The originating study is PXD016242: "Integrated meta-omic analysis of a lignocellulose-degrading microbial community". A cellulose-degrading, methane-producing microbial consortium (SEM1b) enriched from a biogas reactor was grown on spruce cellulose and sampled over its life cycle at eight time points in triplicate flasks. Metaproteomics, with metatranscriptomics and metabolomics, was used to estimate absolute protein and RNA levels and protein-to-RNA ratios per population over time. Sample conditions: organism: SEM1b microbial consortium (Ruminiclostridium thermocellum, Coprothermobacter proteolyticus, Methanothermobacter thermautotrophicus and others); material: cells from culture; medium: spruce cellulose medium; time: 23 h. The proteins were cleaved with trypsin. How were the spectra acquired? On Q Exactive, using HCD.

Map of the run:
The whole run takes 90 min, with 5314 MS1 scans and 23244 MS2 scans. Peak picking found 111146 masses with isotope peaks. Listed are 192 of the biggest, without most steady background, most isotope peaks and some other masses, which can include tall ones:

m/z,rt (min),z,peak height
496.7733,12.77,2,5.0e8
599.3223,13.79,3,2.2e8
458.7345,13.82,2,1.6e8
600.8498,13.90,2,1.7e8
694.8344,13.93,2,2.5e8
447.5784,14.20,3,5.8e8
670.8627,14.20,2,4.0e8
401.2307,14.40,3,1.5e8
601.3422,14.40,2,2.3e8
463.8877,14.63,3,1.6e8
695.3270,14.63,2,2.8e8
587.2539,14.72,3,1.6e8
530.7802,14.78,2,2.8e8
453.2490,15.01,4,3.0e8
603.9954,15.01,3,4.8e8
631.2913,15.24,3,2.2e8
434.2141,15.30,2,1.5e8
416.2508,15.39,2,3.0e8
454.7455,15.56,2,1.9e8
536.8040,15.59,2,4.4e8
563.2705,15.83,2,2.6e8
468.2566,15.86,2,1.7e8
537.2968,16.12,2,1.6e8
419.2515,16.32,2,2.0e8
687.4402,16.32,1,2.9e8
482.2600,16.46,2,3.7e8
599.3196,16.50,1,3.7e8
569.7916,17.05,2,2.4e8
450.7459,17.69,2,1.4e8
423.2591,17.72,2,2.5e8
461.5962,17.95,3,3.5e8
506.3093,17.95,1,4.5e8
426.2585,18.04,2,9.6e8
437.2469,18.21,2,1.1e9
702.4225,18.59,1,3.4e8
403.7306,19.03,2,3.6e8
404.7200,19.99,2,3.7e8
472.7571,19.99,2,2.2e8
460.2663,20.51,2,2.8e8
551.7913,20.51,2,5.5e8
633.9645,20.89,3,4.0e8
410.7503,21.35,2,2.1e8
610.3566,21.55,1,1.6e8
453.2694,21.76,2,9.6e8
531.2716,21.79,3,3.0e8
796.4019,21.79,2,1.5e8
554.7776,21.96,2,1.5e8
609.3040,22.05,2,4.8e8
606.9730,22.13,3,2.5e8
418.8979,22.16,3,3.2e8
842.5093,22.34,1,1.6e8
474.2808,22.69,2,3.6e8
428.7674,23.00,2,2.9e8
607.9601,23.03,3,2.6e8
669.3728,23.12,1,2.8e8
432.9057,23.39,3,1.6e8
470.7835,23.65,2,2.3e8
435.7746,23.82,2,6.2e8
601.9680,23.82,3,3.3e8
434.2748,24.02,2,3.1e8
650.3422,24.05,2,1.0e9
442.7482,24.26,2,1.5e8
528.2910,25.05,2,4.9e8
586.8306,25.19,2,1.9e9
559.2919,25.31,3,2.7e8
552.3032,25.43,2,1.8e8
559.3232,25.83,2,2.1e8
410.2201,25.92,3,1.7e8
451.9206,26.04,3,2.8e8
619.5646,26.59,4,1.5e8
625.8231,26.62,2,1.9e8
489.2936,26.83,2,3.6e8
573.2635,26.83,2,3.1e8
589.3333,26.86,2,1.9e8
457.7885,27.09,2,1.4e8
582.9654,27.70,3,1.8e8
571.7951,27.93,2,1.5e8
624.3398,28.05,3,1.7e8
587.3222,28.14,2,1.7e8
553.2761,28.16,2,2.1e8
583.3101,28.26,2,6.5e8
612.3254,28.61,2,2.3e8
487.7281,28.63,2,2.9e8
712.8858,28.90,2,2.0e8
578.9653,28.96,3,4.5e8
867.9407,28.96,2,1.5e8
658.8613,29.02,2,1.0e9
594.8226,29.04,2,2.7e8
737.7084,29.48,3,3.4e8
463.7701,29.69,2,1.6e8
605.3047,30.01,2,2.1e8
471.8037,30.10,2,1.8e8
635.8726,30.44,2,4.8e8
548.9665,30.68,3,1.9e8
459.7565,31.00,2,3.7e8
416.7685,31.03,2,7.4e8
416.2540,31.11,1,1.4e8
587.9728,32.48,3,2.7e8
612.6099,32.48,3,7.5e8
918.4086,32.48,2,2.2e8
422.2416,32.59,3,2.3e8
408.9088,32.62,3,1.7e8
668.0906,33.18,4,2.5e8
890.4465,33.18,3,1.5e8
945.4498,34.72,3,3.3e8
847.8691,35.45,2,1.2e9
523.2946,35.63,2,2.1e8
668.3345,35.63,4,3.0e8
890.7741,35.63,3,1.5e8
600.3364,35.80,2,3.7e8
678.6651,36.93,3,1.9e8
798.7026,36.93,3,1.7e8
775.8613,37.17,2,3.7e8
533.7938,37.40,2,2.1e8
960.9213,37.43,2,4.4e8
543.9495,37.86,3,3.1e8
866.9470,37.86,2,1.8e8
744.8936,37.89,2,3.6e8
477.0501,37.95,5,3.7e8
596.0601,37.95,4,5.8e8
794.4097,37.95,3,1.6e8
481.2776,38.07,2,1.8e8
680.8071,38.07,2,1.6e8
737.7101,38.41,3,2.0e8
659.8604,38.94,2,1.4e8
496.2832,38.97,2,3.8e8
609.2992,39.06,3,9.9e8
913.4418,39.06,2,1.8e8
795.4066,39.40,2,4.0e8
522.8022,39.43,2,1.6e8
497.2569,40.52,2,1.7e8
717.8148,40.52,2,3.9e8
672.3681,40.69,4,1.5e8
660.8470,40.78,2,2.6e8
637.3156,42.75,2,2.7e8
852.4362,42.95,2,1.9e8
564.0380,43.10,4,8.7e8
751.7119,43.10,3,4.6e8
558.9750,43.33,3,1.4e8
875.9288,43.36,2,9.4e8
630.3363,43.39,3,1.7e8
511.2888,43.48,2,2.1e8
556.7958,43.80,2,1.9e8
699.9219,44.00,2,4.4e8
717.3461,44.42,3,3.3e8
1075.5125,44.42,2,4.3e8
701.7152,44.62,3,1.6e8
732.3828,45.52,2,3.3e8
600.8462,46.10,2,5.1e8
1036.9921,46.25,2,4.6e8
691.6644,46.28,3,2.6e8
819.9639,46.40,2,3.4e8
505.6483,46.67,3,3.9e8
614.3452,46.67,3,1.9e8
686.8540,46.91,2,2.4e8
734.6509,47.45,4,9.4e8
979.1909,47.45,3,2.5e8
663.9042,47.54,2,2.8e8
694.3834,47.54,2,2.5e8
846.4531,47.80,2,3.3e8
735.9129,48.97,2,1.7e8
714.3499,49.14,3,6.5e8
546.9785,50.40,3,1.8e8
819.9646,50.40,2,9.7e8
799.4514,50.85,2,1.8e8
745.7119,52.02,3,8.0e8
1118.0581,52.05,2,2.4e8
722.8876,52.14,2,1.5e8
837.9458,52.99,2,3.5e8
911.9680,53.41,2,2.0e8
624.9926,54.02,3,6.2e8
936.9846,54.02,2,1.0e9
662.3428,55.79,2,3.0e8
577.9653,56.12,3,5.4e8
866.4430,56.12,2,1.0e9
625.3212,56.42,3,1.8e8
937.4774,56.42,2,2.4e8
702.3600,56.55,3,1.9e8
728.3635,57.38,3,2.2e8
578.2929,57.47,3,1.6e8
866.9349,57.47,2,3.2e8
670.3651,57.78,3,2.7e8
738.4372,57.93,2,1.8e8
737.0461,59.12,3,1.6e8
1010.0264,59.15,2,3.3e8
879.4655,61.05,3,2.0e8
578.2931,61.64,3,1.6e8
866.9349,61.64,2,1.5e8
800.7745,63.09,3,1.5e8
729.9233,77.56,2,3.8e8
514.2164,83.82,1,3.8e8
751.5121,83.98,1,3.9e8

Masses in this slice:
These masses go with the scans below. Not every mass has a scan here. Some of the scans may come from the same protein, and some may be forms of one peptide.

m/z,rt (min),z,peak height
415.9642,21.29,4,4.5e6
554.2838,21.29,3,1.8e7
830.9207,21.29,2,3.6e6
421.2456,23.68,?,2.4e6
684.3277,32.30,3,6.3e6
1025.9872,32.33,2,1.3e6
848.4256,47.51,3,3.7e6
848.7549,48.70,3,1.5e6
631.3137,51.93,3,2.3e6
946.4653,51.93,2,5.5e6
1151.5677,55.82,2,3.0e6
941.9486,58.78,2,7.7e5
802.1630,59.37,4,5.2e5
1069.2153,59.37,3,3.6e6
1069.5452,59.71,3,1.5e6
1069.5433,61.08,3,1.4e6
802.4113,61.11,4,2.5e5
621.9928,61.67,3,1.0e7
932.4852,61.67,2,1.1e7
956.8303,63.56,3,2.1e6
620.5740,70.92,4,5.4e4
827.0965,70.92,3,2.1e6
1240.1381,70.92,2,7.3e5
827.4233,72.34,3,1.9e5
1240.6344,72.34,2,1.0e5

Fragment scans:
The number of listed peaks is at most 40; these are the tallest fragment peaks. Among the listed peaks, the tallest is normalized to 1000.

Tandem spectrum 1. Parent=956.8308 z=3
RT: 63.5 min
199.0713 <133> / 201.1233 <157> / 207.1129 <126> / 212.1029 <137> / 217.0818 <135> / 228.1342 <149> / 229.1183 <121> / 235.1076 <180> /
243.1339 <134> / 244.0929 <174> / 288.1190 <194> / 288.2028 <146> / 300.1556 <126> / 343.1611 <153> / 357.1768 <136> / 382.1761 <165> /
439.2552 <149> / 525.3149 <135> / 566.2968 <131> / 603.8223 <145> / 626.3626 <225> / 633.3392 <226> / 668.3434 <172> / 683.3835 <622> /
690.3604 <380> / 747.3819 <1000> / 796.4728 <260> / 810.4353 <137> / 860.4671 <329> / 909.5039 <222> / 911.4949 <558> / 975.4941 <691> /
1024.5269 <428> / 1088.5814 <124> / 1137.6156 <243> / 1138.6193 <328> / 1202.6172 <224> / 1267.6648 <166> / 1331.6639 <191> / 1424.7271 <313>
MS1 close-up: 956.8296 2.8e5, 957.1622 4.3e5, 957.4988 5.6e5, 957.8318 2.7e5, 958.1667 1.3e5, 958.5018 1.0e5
Proposed peptide: [-17.0265]-QTILKENVDLSEAIENIDIGGPTM[+15.9949]IR
Conf.: 0.99
Marked peaks:
y(7)+: 747.3819
y(9)+: 975.4941
y(7)-CH4SO+: 683.3835
y(9)-CH4SO+: 911.4949
b(9)+: 1024.5269
y(6)+: 690.3604
y(8)+: 860.4671
y(11)-CH4SO+: 1138.6193
b(13)+: 1424.7271
y(8)-CH4SO+: 796.4728
b(10)+: 1137.6156
y(5)+: 633.3392
y(6)-CH4SO+: 626.3626
y(11)+: 1202.6172
b(8)+: 909.5039
int(SEA): 288.1190
y(12)+: 1331.6639
int(EN): 244.0929
b(12)-H2O++: 668.3434
y(12)-CH4SO+: 1267.6648
int(LS): 201.1233
int(ENV): 343.1611
int(NI): 228.1342
b(4)+: 439.2552
y(2)+: 288.2028
b(11)-H2O++: 603.8223
b(7)+: 810.4353
int(GGP): 212.1029
int(IEN): 357.1768
int(SE): 217.0818
int(IE): 243.1339
int(SE-H2O): 199.0713
y(10)+: 1088.5814
int(DL): 229.1183

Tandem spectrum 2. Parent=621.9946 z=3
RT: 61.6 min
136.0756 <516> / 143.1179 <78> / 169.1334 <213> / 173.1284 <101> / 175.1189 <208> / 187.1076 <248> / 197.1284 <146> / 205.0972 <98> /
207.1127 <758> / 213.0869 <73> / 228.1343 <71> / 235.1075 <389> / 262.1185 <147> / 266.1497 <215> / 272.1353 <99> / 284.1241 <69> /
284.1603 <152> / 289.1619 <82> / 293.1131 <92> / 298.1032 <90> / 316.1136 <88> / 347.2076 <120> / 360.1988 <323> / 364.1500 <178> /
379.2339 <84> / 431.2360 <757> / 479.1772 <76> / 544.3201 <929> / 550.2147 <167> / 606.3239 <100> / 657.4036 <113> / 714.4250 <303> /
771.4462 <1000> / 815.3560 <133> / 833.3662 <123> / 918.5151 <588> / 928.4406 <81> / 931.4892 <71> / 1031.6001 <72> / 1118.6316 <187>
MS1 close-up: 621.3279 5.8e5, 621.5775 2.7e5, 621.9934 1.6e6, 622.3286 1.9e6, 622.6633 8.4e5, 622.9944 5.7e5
Proposed peptide: AYEADPVSIFGGIIAANR
Conf.: 0.99
Marked peaks:
y(8)+: 771.4462
y(5)+: 544.3201
a(2)+: 207.1127
y(4)+: 431.2360
y(9)+: 918.5151
imm. Y: 136.0756
b(2)+: 235.1075
y(3)+: 360.1988
y(7)+: 714.4250
int(VS): 187.1076
int(PVS-H2O): 266.1497
int(PV-CO): 169.1334
y(1)+: 175.1189
y(11)+: 1118.6316
b(3)+: 364.1500
b(5)+: 550.2147
int(PVS): 284.1603
int(FGG): 262.1185
int(PV): 197.1284
b(8)-H2O+: 815.3560
b(8)+: 833.3662
y(6)+: 657.4036
y(2)-NH3+: 272.1353
int(FG): 205.0972
int(YE): 293.1131
int(EAD-H2O): 298.1032
int(EAD): 316.1136
y(2)+: 289.1619
b(9)-H2O+: 928.4406
int(YEAD): 479.1772
int(DP): 213.0869
y(10)+: 1031.6001
int(GGI): 228.1343
int(ADP): 284.1241

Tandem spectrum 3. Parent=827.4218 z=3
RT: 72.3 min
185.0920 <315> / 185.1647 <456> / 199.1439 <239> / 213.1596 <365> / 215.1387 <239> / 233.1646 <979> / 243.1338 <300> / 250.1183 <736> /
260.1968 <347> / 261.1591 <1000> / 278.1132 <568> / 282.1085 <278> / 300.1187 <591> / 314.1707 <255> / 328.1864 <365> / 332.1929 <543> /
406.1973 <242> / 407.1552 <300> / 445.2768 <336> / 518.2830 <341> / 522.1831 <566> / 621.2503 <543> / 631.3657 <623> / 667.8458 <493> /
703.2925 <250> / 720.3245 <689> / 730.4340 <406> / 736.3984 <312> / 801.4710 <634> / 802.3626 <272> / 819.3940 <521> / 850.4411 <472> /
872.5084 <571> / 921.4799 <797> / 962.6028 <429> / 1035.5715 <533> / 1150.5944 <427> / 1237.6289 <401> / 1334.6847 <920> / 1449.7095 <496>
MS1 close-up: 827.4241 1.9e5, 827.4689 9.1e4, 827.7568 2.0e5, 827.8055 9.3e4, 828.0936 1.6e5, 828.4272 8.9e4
Proposed peptide: NYQ[+0.9840]DVVVIVDPSDYAAVLEELK
Conf.: 0.98
Marked peaks:
y(12)+: 1334.6847
a(2)+: 250.1183
b(6)+: 720.3245
y(7)+: 801.4710
y(5)+: 631.3657
int(DPS): 300.1187
y(8)+: 872.5084
b(2)+: 278.1132
b(4)+: 522.1831
b(5)+: 621.2503
y(9)+: 1035.5715
b(7)+: 819.3940
y(13)+: 1449.7095
y(12)++: 667.8458
int(VI-CO): 185.1647
y(10)+: 1150.5944
y(6)+: 730.4340
y(11)+: 1237.6289
int(IVD): 328.1864
int(VI): 213.1596
y(2)+: 260.1968
y(4)+: 518.2830
int(PS): 185.0920
int(LE): 243.1338
b(3)+: 407.1552
int(DPS-H2O): 282.1085
b(7)-NH3+: 802.3626
int(DVV): 314.1707
b(6)-NH3+: 703.2925
int(LE-CO): 215.1387
int(VV): 199.1439

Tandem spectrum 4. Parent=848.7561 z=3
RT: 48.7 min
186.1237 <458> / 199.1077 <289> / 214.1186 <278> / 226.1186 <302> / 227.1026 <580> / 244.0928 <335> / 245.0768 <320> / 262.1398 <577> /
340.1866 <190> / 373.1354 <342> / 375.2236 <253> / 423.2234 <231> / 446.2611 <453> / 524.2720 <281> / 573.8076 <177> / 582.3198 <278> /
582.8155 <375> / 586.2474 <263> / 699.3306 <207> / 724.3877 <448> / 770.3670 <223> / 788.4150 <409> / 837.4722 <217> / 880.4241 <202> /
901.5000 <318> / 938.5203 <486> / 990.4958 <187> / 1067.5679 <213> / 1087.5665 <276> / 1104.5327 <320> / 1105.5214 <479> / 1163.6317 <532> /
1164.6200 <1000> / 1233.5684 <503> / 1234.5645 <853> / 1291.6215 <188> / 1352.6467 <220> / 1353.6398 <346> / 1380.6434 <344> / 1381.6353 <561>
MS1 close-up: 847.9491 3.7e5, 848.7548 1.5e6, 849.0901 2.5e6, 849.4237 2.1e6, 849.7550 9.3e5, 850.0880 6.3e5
Proposed peptide: YLREQ[+0.9840]IGEDEFPQTLSLTFEK
Conf.: 0.70
Also possible: YLREQIGEDEFPQ[+0.9840]TLSLTFEK [0.10]
Marked peaks (best match):
b(10)+: 1234.5645
b(11)+: 1381.6353
y(10)+: 1163.6317
y(8)+: 938.5203
b(9)+: 1105.5214
y(6)+: 724.3877
a(11)+: 1353.6398
y(4)+: 524.2720
y(10)++: 582.3198
y(3)+: 423.2234
y(7)+: 837.4722
b(8)+: 990.4958
y(10)-NH3++: 573.8076

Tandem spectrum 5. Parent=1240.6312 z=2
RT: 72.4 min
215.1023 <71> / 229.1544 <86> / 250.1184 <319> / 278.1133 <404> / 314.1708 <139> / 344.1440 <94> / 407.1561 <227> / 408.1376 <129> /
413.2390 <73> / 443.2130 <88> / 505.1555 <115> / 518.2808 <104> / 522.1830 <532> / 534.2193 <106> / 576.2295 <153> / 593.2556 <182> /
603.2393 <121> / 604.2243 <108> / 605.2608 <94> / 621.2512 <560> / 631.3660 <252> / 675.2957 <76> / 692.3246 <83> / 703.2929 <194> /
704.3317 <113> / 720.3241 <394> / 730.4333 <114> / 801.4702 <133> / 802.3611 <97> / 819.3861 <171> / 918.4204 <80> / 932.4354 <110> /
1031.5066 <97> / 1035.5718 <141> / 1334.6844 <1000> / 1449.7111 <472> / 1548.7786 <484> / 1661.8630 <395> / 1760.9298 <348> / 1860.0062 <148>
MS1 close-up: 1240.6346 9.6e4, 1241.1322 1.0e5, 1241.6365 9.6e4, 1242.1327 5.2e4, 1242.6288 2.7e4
Same neutral mass as scan 3, at another charge and at about the same time. The peaks in common include scan 3's b(7)+, y(4)+, y(5)+, y(6)+, y(7)+, y(9)+, y(12)+ and y(13)+.
Proposed peptide: NYQ[+0.9840]DVVVIVDPSDYAAVLEELK
Conf.: 0.99
Marked peaks:
y(12)+: 1334.6844
b(5)+: 621.2512
b(4)+: 522.1830
y(14)+: 1548.7786
y(13)+: 1449.7111
b(2)+: 278.1133
y(15)+: 1661.8630
b(6)+: 720.3241
y(16)+: 1760.9298
a(2)+: 250.1184
y(5)+: 631.3660
b(3)+: 407.1561
b(6)-NH3+: 703.2929
a(5)+: 593.2556
b(7)+: 819.3861
y(17)+: 1860.0062
y(9)+: 1035.5718
int(DVV): 314.1708
y(7)+: 801.4702
int(YQ[+0.9840]D): 408.1376
b(5)-H2O+: 603.2393
b(4)-NH3+: 505.1555
y(6)+: 730.4333
b(5)-NH3+: 604.2243
int(PSDYA): 534.2193
y(4)+: 518.2808
b(7)-NH3+: 802.3611
int(Q[+0.9840]DV): 344.1440
int(PSDYAA): 605.2608
int(Q[+0.9840]DVV): 443.2130
a(6)+: 692.3246
int(DVVV): 413.2390
int(DV): 215.1023

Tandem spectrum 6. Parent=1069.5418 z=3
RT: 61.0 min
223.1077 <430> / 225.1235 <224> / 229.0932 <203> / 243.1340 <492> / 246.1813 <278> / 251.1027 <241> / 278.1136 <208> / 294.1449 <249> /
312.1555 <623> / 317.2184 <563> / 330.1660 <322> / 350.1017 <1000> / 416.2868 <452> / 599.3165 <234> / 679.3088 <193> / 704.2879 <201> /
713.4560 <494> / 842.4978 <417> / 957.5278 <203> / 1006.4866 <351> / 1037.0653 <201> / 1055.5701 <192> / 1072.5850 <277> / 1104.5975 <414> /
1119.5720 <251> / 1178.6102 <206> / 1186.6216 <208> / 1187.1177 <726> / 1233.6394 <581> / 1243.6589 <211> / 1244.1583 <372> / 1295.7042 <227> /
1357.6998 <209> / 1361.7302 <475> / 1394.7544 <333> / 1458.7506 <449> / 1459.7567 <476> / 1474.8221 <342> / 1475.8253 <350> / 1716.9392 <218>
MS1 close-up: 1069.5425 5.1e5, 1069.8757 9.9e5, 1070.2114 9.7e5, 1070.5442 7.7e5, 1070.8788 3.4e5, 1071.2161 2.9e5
Proposed peptide: ELSYNNINDAN[+0.9840]GAIEIIKEFDEPTVVAVK
Conf.: 0.95
Marked peaks:
y(22)++: 1187.1177
b(3)-H2O+: 312.1555
y(11)+: 1233.6394
y(3)+: 317.2184
y(7)+: 713.4560
b(2)+: 243.1340
y(12)+: 1361.7302
y(4)+: 416.2868
int(SY-CO): 223.1077
y(8)+: 842.4978
y(10)+: 1104.5975
y(23)++ isotope: 1244.1583
y(13)+ isotope: 1475.8253
y(13)+: 1474.8221
b(3)+: 330.1660
y(2)+: 246.1813
y(20)++: 1072.5850
int(SY): 251.1027
b(2)-H2O+: 225.1235
y(15)+: 1716.9392
y(23)++: 1243.6589
y(25)++: 1357.6998
int(YN): 278.1136
y(22)-NH3++: 1178.6102
y(9)+: 957.5278
int(NN): 229.0932
y(19)++: 1037.0653
b(6)-NH3+: 704.2879

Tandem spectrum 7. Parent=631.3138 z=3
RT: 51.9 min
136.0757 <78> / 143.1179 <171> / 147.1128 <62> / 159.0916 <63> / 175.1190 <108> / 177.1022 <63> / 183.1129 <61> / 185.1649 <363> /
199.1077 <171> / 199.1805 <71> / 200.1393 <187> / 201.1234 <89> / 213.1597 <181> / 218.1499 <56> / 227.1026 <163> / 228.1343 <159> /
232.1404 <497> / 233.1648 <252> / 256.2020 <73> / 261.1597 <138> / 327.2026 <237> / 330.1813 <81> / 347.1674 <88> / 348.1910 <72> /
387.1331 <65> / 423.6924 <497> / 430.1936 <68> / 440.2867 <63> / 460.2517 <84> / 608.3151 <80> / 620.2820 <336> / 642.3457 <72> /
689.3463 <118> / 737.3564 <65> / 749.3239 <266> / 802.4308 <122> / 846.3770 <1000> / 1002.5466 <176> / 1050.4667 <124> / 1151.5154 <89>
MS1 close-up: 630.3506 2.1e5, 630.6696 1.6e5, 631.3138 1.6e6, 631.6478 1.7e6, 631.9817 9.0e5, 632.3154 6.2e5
Proposed peptide: VINISDVTGFPEC[+57.0215]LDGR
Conf.: 0.99
Marked peaks:
y(7)+: 846.3770
y(7)++: 423.6924
y(2)+: 232.1404
a(2)+: 185.1649
y(5)+: 620.2820
y(6)+: 749.3239
b(3)+: 327.2026
int(IN-CO): 200.1393
b(2)+: 213.1597
int(PE-CO): 199.1077
int(PE): 227.1026
int(IN): 228.1343
y(9)+: 1050.4667
y(1)+: 175.1190
int(IS): 201.1234
y(10)+: 1151.5154
y(3)+: 347.1674
y(4)+: 460.2517
b(6)+: 642.3457
int(NISD): 430.1936
int(PEC[+57.0215]): 387.1331
b(4)+: 440.2867
int(IS-H2O): 183.1129

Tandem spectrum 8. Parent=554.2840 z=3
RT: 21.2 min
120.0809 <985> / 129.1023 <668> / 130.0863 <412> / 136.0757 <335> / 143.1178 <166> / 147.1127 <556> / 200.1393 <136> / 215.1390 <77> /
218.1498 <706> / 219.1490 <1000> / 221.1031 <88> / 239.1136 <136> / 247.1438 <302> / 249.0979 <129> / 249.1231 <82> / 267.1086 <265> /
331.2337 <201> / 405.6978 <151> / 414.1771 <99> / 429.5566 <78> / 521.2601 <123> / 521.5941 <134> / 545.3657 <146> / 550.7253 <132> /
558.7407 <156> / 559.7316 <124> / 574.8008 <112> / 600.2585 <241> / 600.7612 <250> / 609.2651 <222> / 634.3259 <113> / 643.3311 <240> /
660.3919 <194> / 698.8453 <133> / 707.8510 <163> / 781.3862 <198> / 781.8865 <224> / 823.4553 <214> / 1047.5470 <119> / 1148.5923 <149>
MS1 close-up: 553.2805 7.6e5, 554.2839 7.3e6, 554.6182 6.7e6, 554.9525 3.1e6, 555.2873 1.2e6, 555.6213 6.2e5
Proposed peptide: VFEHTSHYDTLIAK
Conf.: 0.99
Marked peaks:
a(2)+: 219.1490
imm. F: 120.0809
y(2)+: 218.1498
y(1)-H2O+: 129.1023
y(1)+: 147.1127
y(1)-NH3+: 130.0863
imm. Y: 136.0757
b(2)+: 247.1438
int(EH): 267.1086
b(10)-H2O++ isotope: 600.7612
b(10)-H2O++: 600.2585
y(11)++: 643.3311
y(13)++ isotope: 781.8865
b(10)++: 609.2651
y(7)+: 823.4553
y(3)+: 331.2337
y(13)++: 781.3862
y(6)+: 660.3919
y(12)++: 707.8510
b(9)++: 558.7407
y(10)+: 1148.5923
y(5)+: 545.3657
y(2)-H2O+: 200.1393
int(HT): 239.1136
y(13)+++ isotope: 521.5941
y(12)-H2O++: 698.8453
int(EH-H2O): 249.0979
y(13)+++: 521.2601
y(9)+: 1047.5470
y(11)-H2O++: 634.3259
y(10)++: 574.8008
int(FEH): 414.1771
int(HT-H2O): 221.1031
int(TL): 215.1390

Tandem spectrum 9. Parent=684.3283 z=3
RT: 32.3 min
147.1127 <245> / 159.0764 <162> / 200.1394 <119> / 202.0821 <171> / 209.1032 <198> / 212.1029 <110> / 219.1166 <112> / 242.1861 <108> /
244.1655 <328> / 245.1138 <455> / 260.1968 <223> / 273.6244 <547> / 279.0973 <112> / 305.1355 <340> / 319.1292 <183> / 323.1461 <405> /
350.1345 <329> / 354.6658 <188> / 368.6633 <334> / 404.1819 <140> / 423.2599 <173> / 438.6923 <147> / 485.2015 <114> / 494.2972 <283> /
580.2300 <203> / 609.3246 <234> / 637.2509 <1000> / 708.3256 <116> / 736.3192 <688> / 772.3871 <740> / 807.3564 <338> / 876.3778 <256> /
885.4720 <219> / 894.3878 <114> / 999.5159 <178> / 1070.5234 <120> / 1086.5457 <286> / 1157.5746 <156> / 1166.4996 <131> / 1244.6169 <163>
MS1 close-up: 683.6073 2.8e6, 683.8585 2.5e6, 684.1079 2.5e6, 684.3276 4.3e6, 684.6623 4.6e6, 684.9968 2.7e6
Proposed peptide: HANPC[+57.0215]GVASASNIYDAYIK
Conf.: 0.99
Marked peaks:
b(6)+: 637.2509
y(6)+: 772.3871
b(7)+: 736.3192
b(3)+: 323.1461
b(3)-H2O+: 305.1355
b(8)+: 807.3564
b(7)++: 368.6633
int(YDA): 350.1345
y(9)+: 1086.5457
y(4)+: 494.2972
b(9)-H2O+: 876.3778
y(1)+: 147.1127
y(5)+: 609.3246
y(2)+: 260.1968
y(7)+: 885.4720
b(5)+: 580.2300
b(2)+: 209.1032
b(6)++: 319.1292
y(8)+: 999.5159
y(3)+: 423.2599
int(SN): 202.0821
y(11)+: 1244.6169
int(AS): 159.0764
y(10)+: 1157.5746
b(9)-H2O++: 438.6923
b(8)++: 404.1819
b(12)+: 1166.4996
a(7)+: 708.3256
b(9)+: 894.3878
int(YD): 279.0973
int(NP): 212.1029
y(2)-H2O+: 242.1861

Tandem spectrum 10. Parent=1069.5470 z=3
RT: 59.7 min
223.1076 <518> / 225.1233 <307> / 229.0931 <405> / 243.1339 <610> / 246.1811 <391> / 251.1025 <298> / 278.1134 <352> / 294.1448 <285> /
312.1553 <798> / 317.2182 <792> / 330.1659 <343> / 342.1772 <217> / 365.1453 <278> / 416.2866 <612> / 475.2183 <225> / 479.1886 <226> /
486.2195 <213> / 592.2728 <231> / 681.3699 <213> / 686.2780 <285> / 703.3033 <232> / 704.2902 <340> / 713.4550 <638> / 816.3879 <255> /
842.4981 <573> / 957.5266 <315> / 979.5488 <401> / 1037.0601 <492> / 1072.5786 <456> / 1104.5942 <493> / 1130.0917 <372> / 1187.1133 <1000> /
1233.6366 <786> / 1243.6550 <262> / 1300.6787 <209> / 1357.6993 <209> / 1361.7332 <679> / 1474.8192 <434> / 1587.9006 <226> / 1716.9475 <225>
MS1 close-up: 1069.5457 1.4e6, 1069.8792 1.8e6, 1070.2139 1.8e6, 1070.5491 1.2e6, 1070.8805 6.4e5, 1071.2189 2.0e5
Same precursor as scan 6. Shared peaks include scan 6's y(12)+, y(13)+, y(15)+, y(19)++, y(20)++, y(22)++, y(23)++ and y(25)++.
Proposed peptide: ELSYNNINDAN[+0.9840]GAIEIIKEFDEPTVVAVK
Conf.: 0.99
Marked peaks:
y(22)++: 1187.1133
b(3)-H2O+: 312.1553
y(3)+: 317.2182
y(11)+: 1233.6366
y(12)+: 1361.7332
y(7)+: 713.4550
y(4)+: 416.2866
b(2)+: 243.1339
y(8)+: 842.4981
int(SY-CO): 223.1076
y(10)+: 1104.5942
y(19)++: 1037.0601
y(20)++: 1072.5786
y(13)+: 1474.8192
int(NN): 229.0931
y(18)++: 979.5488
y(2)+: 246.1811
y(21)++: 1130.0917
int(YN): 278.1134
b(3)+: 330.1659
b(6)-NH3+: 704.2902
y(9)+: 957.5266
b(2)-H2O+: 225.1233
int(SY): 251.1025
int(SYN): 365.1453
y(23)++: 1243.6550
b(7)-H2O+: 816.3879
b(6)-H2O+: 703.3033
y(14)+: 1587.9006
int(SYNN): 479.1886
b(4)-H2O+: 475.2183
y(15)+: 1716.9475
int(NNI): 342.1772
y(12)++: 681.3699
y(25)++: 1357.6993
y(24)++: 1300.6787

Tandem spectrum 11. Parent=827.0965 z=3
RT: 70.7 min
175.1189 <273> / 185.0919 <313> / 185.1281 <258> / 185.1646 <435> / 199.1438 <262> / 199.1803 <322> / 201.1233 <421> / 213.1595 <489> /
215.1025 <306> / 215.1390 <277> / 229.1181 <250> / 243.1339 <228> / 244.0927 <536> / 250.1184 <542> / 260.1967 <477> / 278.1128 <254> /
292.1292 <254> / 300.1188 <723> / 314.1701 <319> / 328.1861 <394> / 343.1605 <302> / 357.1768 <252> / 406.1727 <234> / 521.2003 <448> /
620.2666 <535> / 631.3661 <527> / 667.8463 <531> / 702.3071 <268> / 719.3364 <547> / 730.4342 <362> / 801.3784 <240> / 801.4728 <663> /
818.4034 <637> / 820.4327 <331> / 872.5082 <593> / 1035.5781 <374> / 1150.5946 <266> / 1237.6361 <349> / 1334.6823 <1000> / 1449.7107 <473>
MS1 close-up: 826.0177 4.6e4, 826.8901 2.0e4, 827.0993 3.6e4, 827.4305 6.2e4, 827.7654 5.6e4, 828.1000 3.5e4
Compared with scan 3, the neutral mass is about 0.98 Da lighter. Shared peaks include scan 3's y(7)+, y(8)+, y(9)+, y(10)+, y(11)+, y(12)+, y(12)++ and y(13)+. Moved by the same mass: scan 3's b(3)+ to 406.1727, b(4)+ to 521.2003, b(5)+ to 620.2666, b(6)+ to 719.3364, b(7)+ to 818.4034.
Proposed peptide: NYQDVVVIVDPSDYAAVLEELK
Conf.: 0.99
Marked peaks:
y(12)+: 1334.6823
int(DPS): 300.1188
y(7)+: 801.4728
b(7)+: 818.4034
y(8)+: 872.5082
b(6)+: 719.3364
a(2)+: 250.1184
int(QD): 244.0927
b(5)+: 620.2666
y(12)++: 667.8463
y(5)+: 631.3661
int(VI): 213.1595
y(2)+: 260.1967
y(13)+: 1449.7107
b(4)+: 521.2003
int(VI-CO): 185.1646
int(IVD): 328.1861
y(9)+: 1035.5781
y(6)+: 730.4342
y(11)+: 1237.6361
int(DVV): 314.1701
int(PS): 185.0919
int(DV): 215.1025
int(QDV): 343.1605
int(LE-CO): 215.1390
b(6)-NH3+: 702.3071
y(10)+: 1150.5946
int(VV): 199.1438
int(YQ): 292.1292
b(2)+: 278.1128
b(7)-NH3+: 801.3784
b(3)+: 406.1727
int(LE): 243.1339

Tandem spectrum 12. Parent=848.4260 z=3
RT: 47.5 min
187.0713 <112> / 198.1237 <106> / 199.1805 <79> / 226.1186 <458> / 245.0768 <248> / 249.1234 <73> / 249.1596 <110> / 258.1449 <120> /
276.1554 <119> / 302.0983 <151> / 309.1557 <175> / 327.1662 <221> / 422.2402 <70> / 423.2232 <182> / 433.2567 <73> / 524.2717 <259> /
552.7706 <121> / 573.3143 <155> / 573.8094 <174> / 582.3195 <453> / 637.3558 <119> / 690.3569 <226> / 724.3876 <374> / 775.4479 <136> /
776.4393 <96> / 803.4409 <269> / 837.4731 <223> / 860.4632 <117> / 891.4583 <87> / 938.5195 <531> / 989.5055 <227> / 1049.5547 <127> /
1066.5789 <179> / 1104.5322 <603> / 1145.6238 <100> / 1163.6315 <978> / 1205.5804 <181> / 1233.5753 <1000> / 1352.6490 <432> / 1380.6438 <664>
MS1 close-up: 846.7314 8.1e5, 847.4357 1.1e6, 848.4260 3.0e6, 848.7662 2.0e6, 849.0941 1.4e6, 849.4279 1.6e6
Proposed peptide: YLREQIGEDEFPQTLSLTFEK
Conf.: 0.99
Marked peaks:
b(10)+: 1233.5753
y(10)+: 1163.6315
b(11)+: 1380.6438
b(9)+: 1104.5322
y(8)+: 938.5195
int(PQ): 226.1186
y(10)++: 582.3195
a(11)+: 1352.6490
y(6)+: 724.3876
b(6)+: 803.4409
y(4)+: 524.2717
int(ED): 245.0768
b(8)+: 989.5055
b(5)+: 690.3569
y(7)+: 837.4731
int(PQT): 327.1662
y(3)+: 423.2232
a(10)+: 1205.5804
y(9)+: 1066.5789
int(PQT-H2O): 309.1557
y(10)-NH3++: 573.8094
y(10)-H2O++: 573.3143
int(GED): 302.0983
a(6)+: 775.4479
y(9)-NH3+: 1049.5547
b(9)++: 552.7706
y(2)-H2O+: 258.1449
y(5)+: 637.3558
y(2)+: 276.1554
b(7)+: 860.4632
int(GE): 187.0713
a(2)+: 249.1596
int(PQ-CO): 198.1237
y(10)-H2O+: 1145.6238
b(3)+: 433.2567
int(TF): 249.1234

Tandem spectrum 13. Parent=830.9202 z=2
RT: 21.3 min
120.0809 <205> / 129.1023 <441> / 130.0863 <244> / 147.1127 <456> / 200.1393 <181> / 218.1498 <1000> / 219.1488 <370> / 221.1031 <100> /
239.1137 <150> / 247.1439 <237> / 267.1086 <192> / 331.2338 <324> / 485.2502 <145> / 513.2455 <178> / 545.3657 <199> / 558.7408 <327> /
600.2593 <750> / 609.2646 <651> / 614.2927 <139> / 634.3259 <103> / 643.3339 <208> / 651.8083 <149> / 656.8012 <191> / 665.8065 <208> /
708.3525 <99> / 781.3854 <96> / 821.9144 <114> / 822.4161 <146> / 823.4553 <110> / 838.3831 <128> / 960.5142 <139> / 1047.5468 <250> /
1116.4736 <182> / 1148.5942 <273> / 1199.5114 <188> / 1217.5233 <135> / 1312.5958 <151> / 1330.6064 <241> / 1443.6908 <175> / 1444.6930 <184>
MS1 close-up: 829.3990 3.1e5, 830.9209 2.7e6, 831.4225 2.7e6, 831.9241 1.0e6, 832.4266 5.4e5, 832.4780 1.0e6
The same neutral mass as scan 8, in a different charge state and at about the same time. Recurring here: scan 8's y(2)+, y(3)+, y(5)+, y(7)+, y(9)+, y(10)+, y(11)++ and y(13)++.
Proposed peptide: VFEHTSHYDTLIAK
Conf.: 0.99
Marked peaks:
y(2)+: 218.1498
b(10)-H2O++: 600.2593
b(10)++: 609.2646
y(1)+: 147.1127
y(1)-H2O+: 129.1023
a(2)+: 219.1488
b(9)++: 558.7408
y(3)+: 331.2338
y(10)+: 1148.5942
y(9)+: 1047.5468
y(1)-NH3+: 130.0863
b(11)+: 1330.6064
b(2)+: 247.1439
y(11)++: 643.3339
b(11)++: 665.8065
imm. F: 120.0809
y(5)+: 545.3657
int(EH): 267.1086
b(11)-H2O++: 656.8012
b(10)-H2O+: 1199.5114
b(12)+ isotope: 1444.6930
b(9)+: 1116.4736
y(2)-H2O+: 200.1393
b(4)+: 513.2455
b(12)+: 1443.6908
b(11)-H2O+: 1312.5958
int(HT): 239.1137
prec-H2O++ isotope: 822.4161
a(4)+: 485.2502
b(5)+: 614.2927
y(8)+: 960.5142
b(10)+: 1217.5233
b(7)+: 838.3831
prec-H2O++: 821.9144
y(7)+: 823.4553
y(11)-H2O++: 634.3259
int(HT-H2O): 221.1031
y(13)++: 781.3854

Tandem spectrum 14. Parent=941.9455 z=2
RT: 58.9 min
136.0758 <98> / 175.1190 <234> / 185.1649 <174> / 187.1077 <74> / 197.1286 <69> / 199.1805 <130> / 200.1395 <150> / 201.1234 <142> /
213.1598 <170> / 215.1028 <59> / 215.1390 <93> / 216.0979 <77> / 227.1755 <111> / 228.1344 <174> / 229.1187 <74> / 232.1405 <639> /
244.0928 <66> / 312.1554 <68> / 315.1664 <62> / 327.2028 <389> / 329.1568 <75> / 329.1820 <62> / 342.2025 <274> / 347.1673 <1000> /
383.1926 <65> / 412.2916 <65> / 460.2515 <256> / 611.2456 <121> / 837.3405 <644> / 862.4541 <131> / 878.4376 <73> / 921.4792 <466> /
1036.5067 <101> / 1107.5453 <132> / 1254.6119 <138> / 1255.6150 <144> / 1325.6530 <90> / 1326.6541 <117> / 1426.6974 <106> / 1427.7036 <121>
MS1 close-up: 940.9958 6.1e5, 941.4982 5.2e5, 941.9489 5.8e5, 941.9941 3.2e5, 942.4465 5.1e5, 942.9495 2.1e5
Compared with scan 7, this peptide measures about 9.04 Da lighter. Recurring here: scan 7's b(2)+, b(3)+, y(1)+, y(2)+, y(3)+ and y(4)+. Shifted by that mass: scan 7's y(5)+ to 611.2456, y(7)+ to 837.3405.
Proposed peptide: VINISDVTGFPEC[+47.9847]LDGR
Conf.: 0.90
Marked peaks:
y(3)+: 347.1673
y(7)+: 837.3405
y(2)+: 232.1405
b(3)+: 327.2028
y(4)+: 460.2515
y(1)+: 175.1190
a(2)+: 185.1649
int(IN): 228.1344
b(2)+: 213.1598
int(IN-CO): 200.1395
b(12)-NH3+: 1255.6150
int(IS): 201.1234
y(5)+: 611.2456
y(3)-H2O+: 329.1568
int(DV-CO): 187.1077
int(LD): 229.1187
int(NIS): 315.1664
int(DV): 215.1028

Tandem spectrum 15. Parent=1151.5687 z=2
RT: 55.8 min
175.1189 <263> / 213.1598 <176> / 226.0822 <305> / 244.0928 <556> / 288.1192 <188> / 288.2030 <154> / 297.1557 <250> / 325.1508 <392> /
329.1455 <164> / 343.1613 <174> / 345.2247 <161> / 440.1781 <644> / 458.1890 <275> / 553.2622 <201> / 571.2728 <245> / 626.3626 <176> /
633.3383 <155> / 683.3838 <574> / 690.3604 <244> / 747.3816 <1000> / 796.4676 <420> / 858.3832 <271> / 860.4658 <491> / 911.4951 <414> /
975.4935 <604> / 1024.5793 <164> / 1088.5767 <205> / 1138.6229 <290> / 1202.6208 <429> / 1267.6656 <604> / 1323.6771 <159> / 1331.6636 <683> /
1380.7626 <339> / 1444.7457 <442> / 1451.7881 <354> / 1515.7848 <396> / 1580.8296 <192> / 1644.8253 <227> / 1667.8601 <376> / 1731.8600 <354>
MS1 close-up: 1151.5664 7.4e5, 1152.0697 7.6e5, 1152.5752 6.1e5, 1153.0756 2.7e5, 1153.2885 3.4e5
Relative to scan 1, the neutral mass is about 566.35 Da lighter. Recurring here: that scan's y(5)+, y(6)+, y(7)+, y(8)+, y(9)+, y(10)+, y(11)+ and y(12)+. Shifted by that mass: that scan's b(7)+ to 244.0928 (b(2)+ here), b(8)+ to 343.1613 (b(3)+ here), b(9)+ to 458.1890 (b(4)+ here), b(10)+ to 571.2728 (b(5)+ here), b(13)+ to 858.3832 (b(8)+ here).
Proposed peptide: ENVDLSEAIENIDIGGPTM[+15.9949]IR
Conf.: 0.99
Marked peaks:
y(7)+: 747.3816
y(12)+: 1331.6636
b(4)-H2O+: 440.1781
y(12)-CH4SO+: 1267.6656
y(9)+: 975.4935
y(7)-CH4SO+: 683.3838
b(2)+: 244.0928
y(8)+: 860.4658
y(13)+: 1444.7457
y(11)+: 1202.6208
y(8)-CH4SO+: 796.4676
y(9)-CH4SO+: 911.4951
y(14)+: 1515.7848
b(3)-H2O+: 325.1508
y(16)-CH4SO+: 1667.8601
y(16)+: 1731.8600
y(14)-CH4SO+: 1451.7881
b(2)-H2O+: 226.0822
y(11)-CH4SO+: 1138.6229
b(4)+: 458.1890
b(8)+: 858.3832
y(1)+: 175.1189
b(5)+: 571.2728
y(6)+: 690.3604
y(15)+: 1644.8253
y(10)+: 1088.5767
b(5)-H2O+: 553.2622
y(15)-CH4SO+: 1580.8296
int(SEA): 288.1192
y(6)-CH4SO+: 626.3626
b(3)+: 343.1613
int(NVD): 329.1455
y(10)-CH4SO+: 1024.5793
y(5)+: 633.3383
y(2)+: 288.2030

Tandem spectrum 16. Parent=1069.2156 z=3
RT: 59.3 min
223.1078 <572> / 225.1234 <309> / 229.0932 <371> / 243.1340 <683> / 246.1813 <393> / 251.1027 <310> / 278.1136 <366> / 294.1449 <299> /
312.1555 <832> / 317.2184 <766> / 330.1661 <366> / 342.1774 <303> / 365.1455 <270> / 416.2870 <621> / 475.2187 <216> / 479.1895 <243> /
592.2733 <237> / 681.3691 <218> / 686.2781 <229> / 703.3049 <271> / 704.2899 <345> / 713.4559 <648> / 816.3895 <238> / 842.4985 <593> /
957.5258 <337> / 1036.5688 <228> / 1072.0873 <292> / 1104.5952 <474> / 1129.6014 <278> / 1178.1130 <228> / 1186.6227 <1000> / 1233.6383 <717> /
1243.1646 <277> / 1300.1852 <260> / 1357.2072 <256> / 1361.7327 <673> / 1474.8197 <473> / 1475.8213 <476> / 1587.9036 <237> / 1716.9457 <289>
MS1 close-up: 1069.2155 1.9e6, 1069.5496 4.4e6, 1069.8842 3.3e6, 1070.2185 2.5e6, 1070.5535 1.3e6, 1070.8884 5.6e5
Relative to scan 6, this peptide measures about 0.98 Da lighter. Shared peaks include that scan's y(7)+, y(8)+, y(9)+, y(10)+, y(11)+, y(12)+, y(13)+ and y(15)+. Shifted by that mass, divided by the ion's charge: scan 6's y(19)++ to 1036.5688, y(20)++ to 1072.0873, y(22)++ to 1186.6227, y(23)++ to 1243.1646, y(25)++ to 1357.2072.
Proposed peptide: ELSYNNINDANGAIEIIKEFDEPTVVAVK
Conf.: 0.99
Marked peaks:
y(22)++: 1186.6227
b(3)-H2O+: 312.1555
y(3)+: 317.2184
y(11)+: 1233.6383
b(2)+: 243.1340
y(12)+: 1361.7327
y(7)+: 713.4559
y(4)+: 416.2870
y(8)+: 842.4985
int(SY-CO): 223.1078
y(13)+ isotope: 1475.8213
y(10)+: 1104.5952
y(13)+: 1474.8197
y(2)+: 246.1813
int(NN): 229.0932
int(YN): 278.1136
b(3)+: 330.1661
b(6)-NH3+: 704.2899
y(9)+: 957.5258
int(SY): 251.1027
b(2)-H2O+: 225.1234
int(NNI): 342.1774
y(20)++: 1072.0873
y(15)+: 1716.9457
y(21)++: 1129.6014
y(23)++: 1243.1646
b(6)-H2O+: 703.3049
int(SYN): 365.1455
y(24)++: 1300.1852
y(25)++: 1357.2072
int(SYNN): 479.1895
b(7)-H2O+: 816.3895
y(14)+: 1587.9036
y(22)-NH3++: 1178.1130
y(19)++: 1036.5688
y(12)++: 681.3691
b(4)-H2O+: 475.2187

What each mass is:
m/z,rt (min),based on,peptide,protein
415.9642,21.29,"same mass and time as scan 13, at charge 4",VFEHTSHYDTLIAK,purH
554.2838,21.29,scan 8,VFEHTSHYDTLIAK,purH
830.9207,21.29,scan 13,VFEHTSHYDTLIAK,purH
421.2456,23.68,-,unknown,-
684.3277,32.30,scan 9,HANPC[+57.0215]GVASASNIYDAYIK,purH
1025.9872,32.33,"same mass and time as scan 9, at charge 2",HANPC[+57.0215]GVASASNIYDAYIK,purH
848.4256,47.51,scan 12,YLREQIGEDEFPQTLSLTFEK,purH
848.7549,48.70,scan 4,YLREQ[+0.9840]IGEDEFPQTLSLTFEK (uncertain),"purH, if the peptide is right"
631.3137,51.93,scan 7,VINISDVTGFPEC[+57.0215]LDGR,purH
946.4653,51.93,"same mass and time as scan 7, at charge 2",VINISDVTGFPEC[+57.0215]LDGR,purH
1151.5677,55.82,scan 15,ENVDLSEAIENIDIGGPTM[+15.9949]IR,purH
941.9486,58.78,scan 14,VINISDVTGFPEC[+47.9847]LDGR,purH
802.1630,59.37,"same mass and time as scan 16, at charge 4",ELSYNNINDANGAIEIIKEFDEPTVVAVK,purH
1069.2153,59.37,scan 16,ELSYNNINDANGAIEIIKEFDEPTVVAVK,purH
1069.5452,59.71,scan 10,ELSYNNINDAN[+0.9840]GAIEIIKEFDEPTVVAVK,purH
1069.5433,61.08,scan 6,ELSYNNINDAN[+0.9840]GAIEIIKEFDEPTVVAVK,purH
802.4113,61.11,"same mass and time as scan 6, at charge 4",ELSYNNINDAN[+0.9840]GAIEIIKEFDEPTVVAVK,purH
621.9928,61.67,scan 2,AYEADPVSIFGGIIAANR,purH
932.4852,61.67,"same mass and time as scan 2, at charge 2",AYEADPVSIFGGIIAANR,purH
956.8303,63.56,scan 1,[-17.0265]-QTILKENVDLSEAIENIDIGGPTM[+15.9949]IR,purH
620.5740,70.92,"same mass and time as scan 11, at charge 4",NYQDVVVIVDPSDYAAVLEELK,purH
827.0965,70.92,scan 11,NYQDVVVIVDPSDYAAVLEELK,purH
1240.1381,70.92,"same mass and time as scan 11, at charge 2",NYQDVVVIVDPSDYAAVLEELK,purH
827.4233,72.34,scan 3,NYQ[+0.9840]DVVVIVDPSDYAAVLEELK,purH
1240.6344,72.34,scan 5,NYQ[+0.9840]DVVVIVDPSDYAAVLEELK,purH

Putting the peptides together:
- Scans 1, 2, 3, 5, 6, 7, 8, 9, 10, 11, 12, 13, 14, 15 and 16: 9 peptides of Bifunctional purine biosynthesis protein PurH (purH, A3DEU9, Acetivibrio thermocellus). These scans cover residues 46-62, 107-132, 137-158, 175-209 and 246-311 of its 514 residues. Scan 4 may belong here too.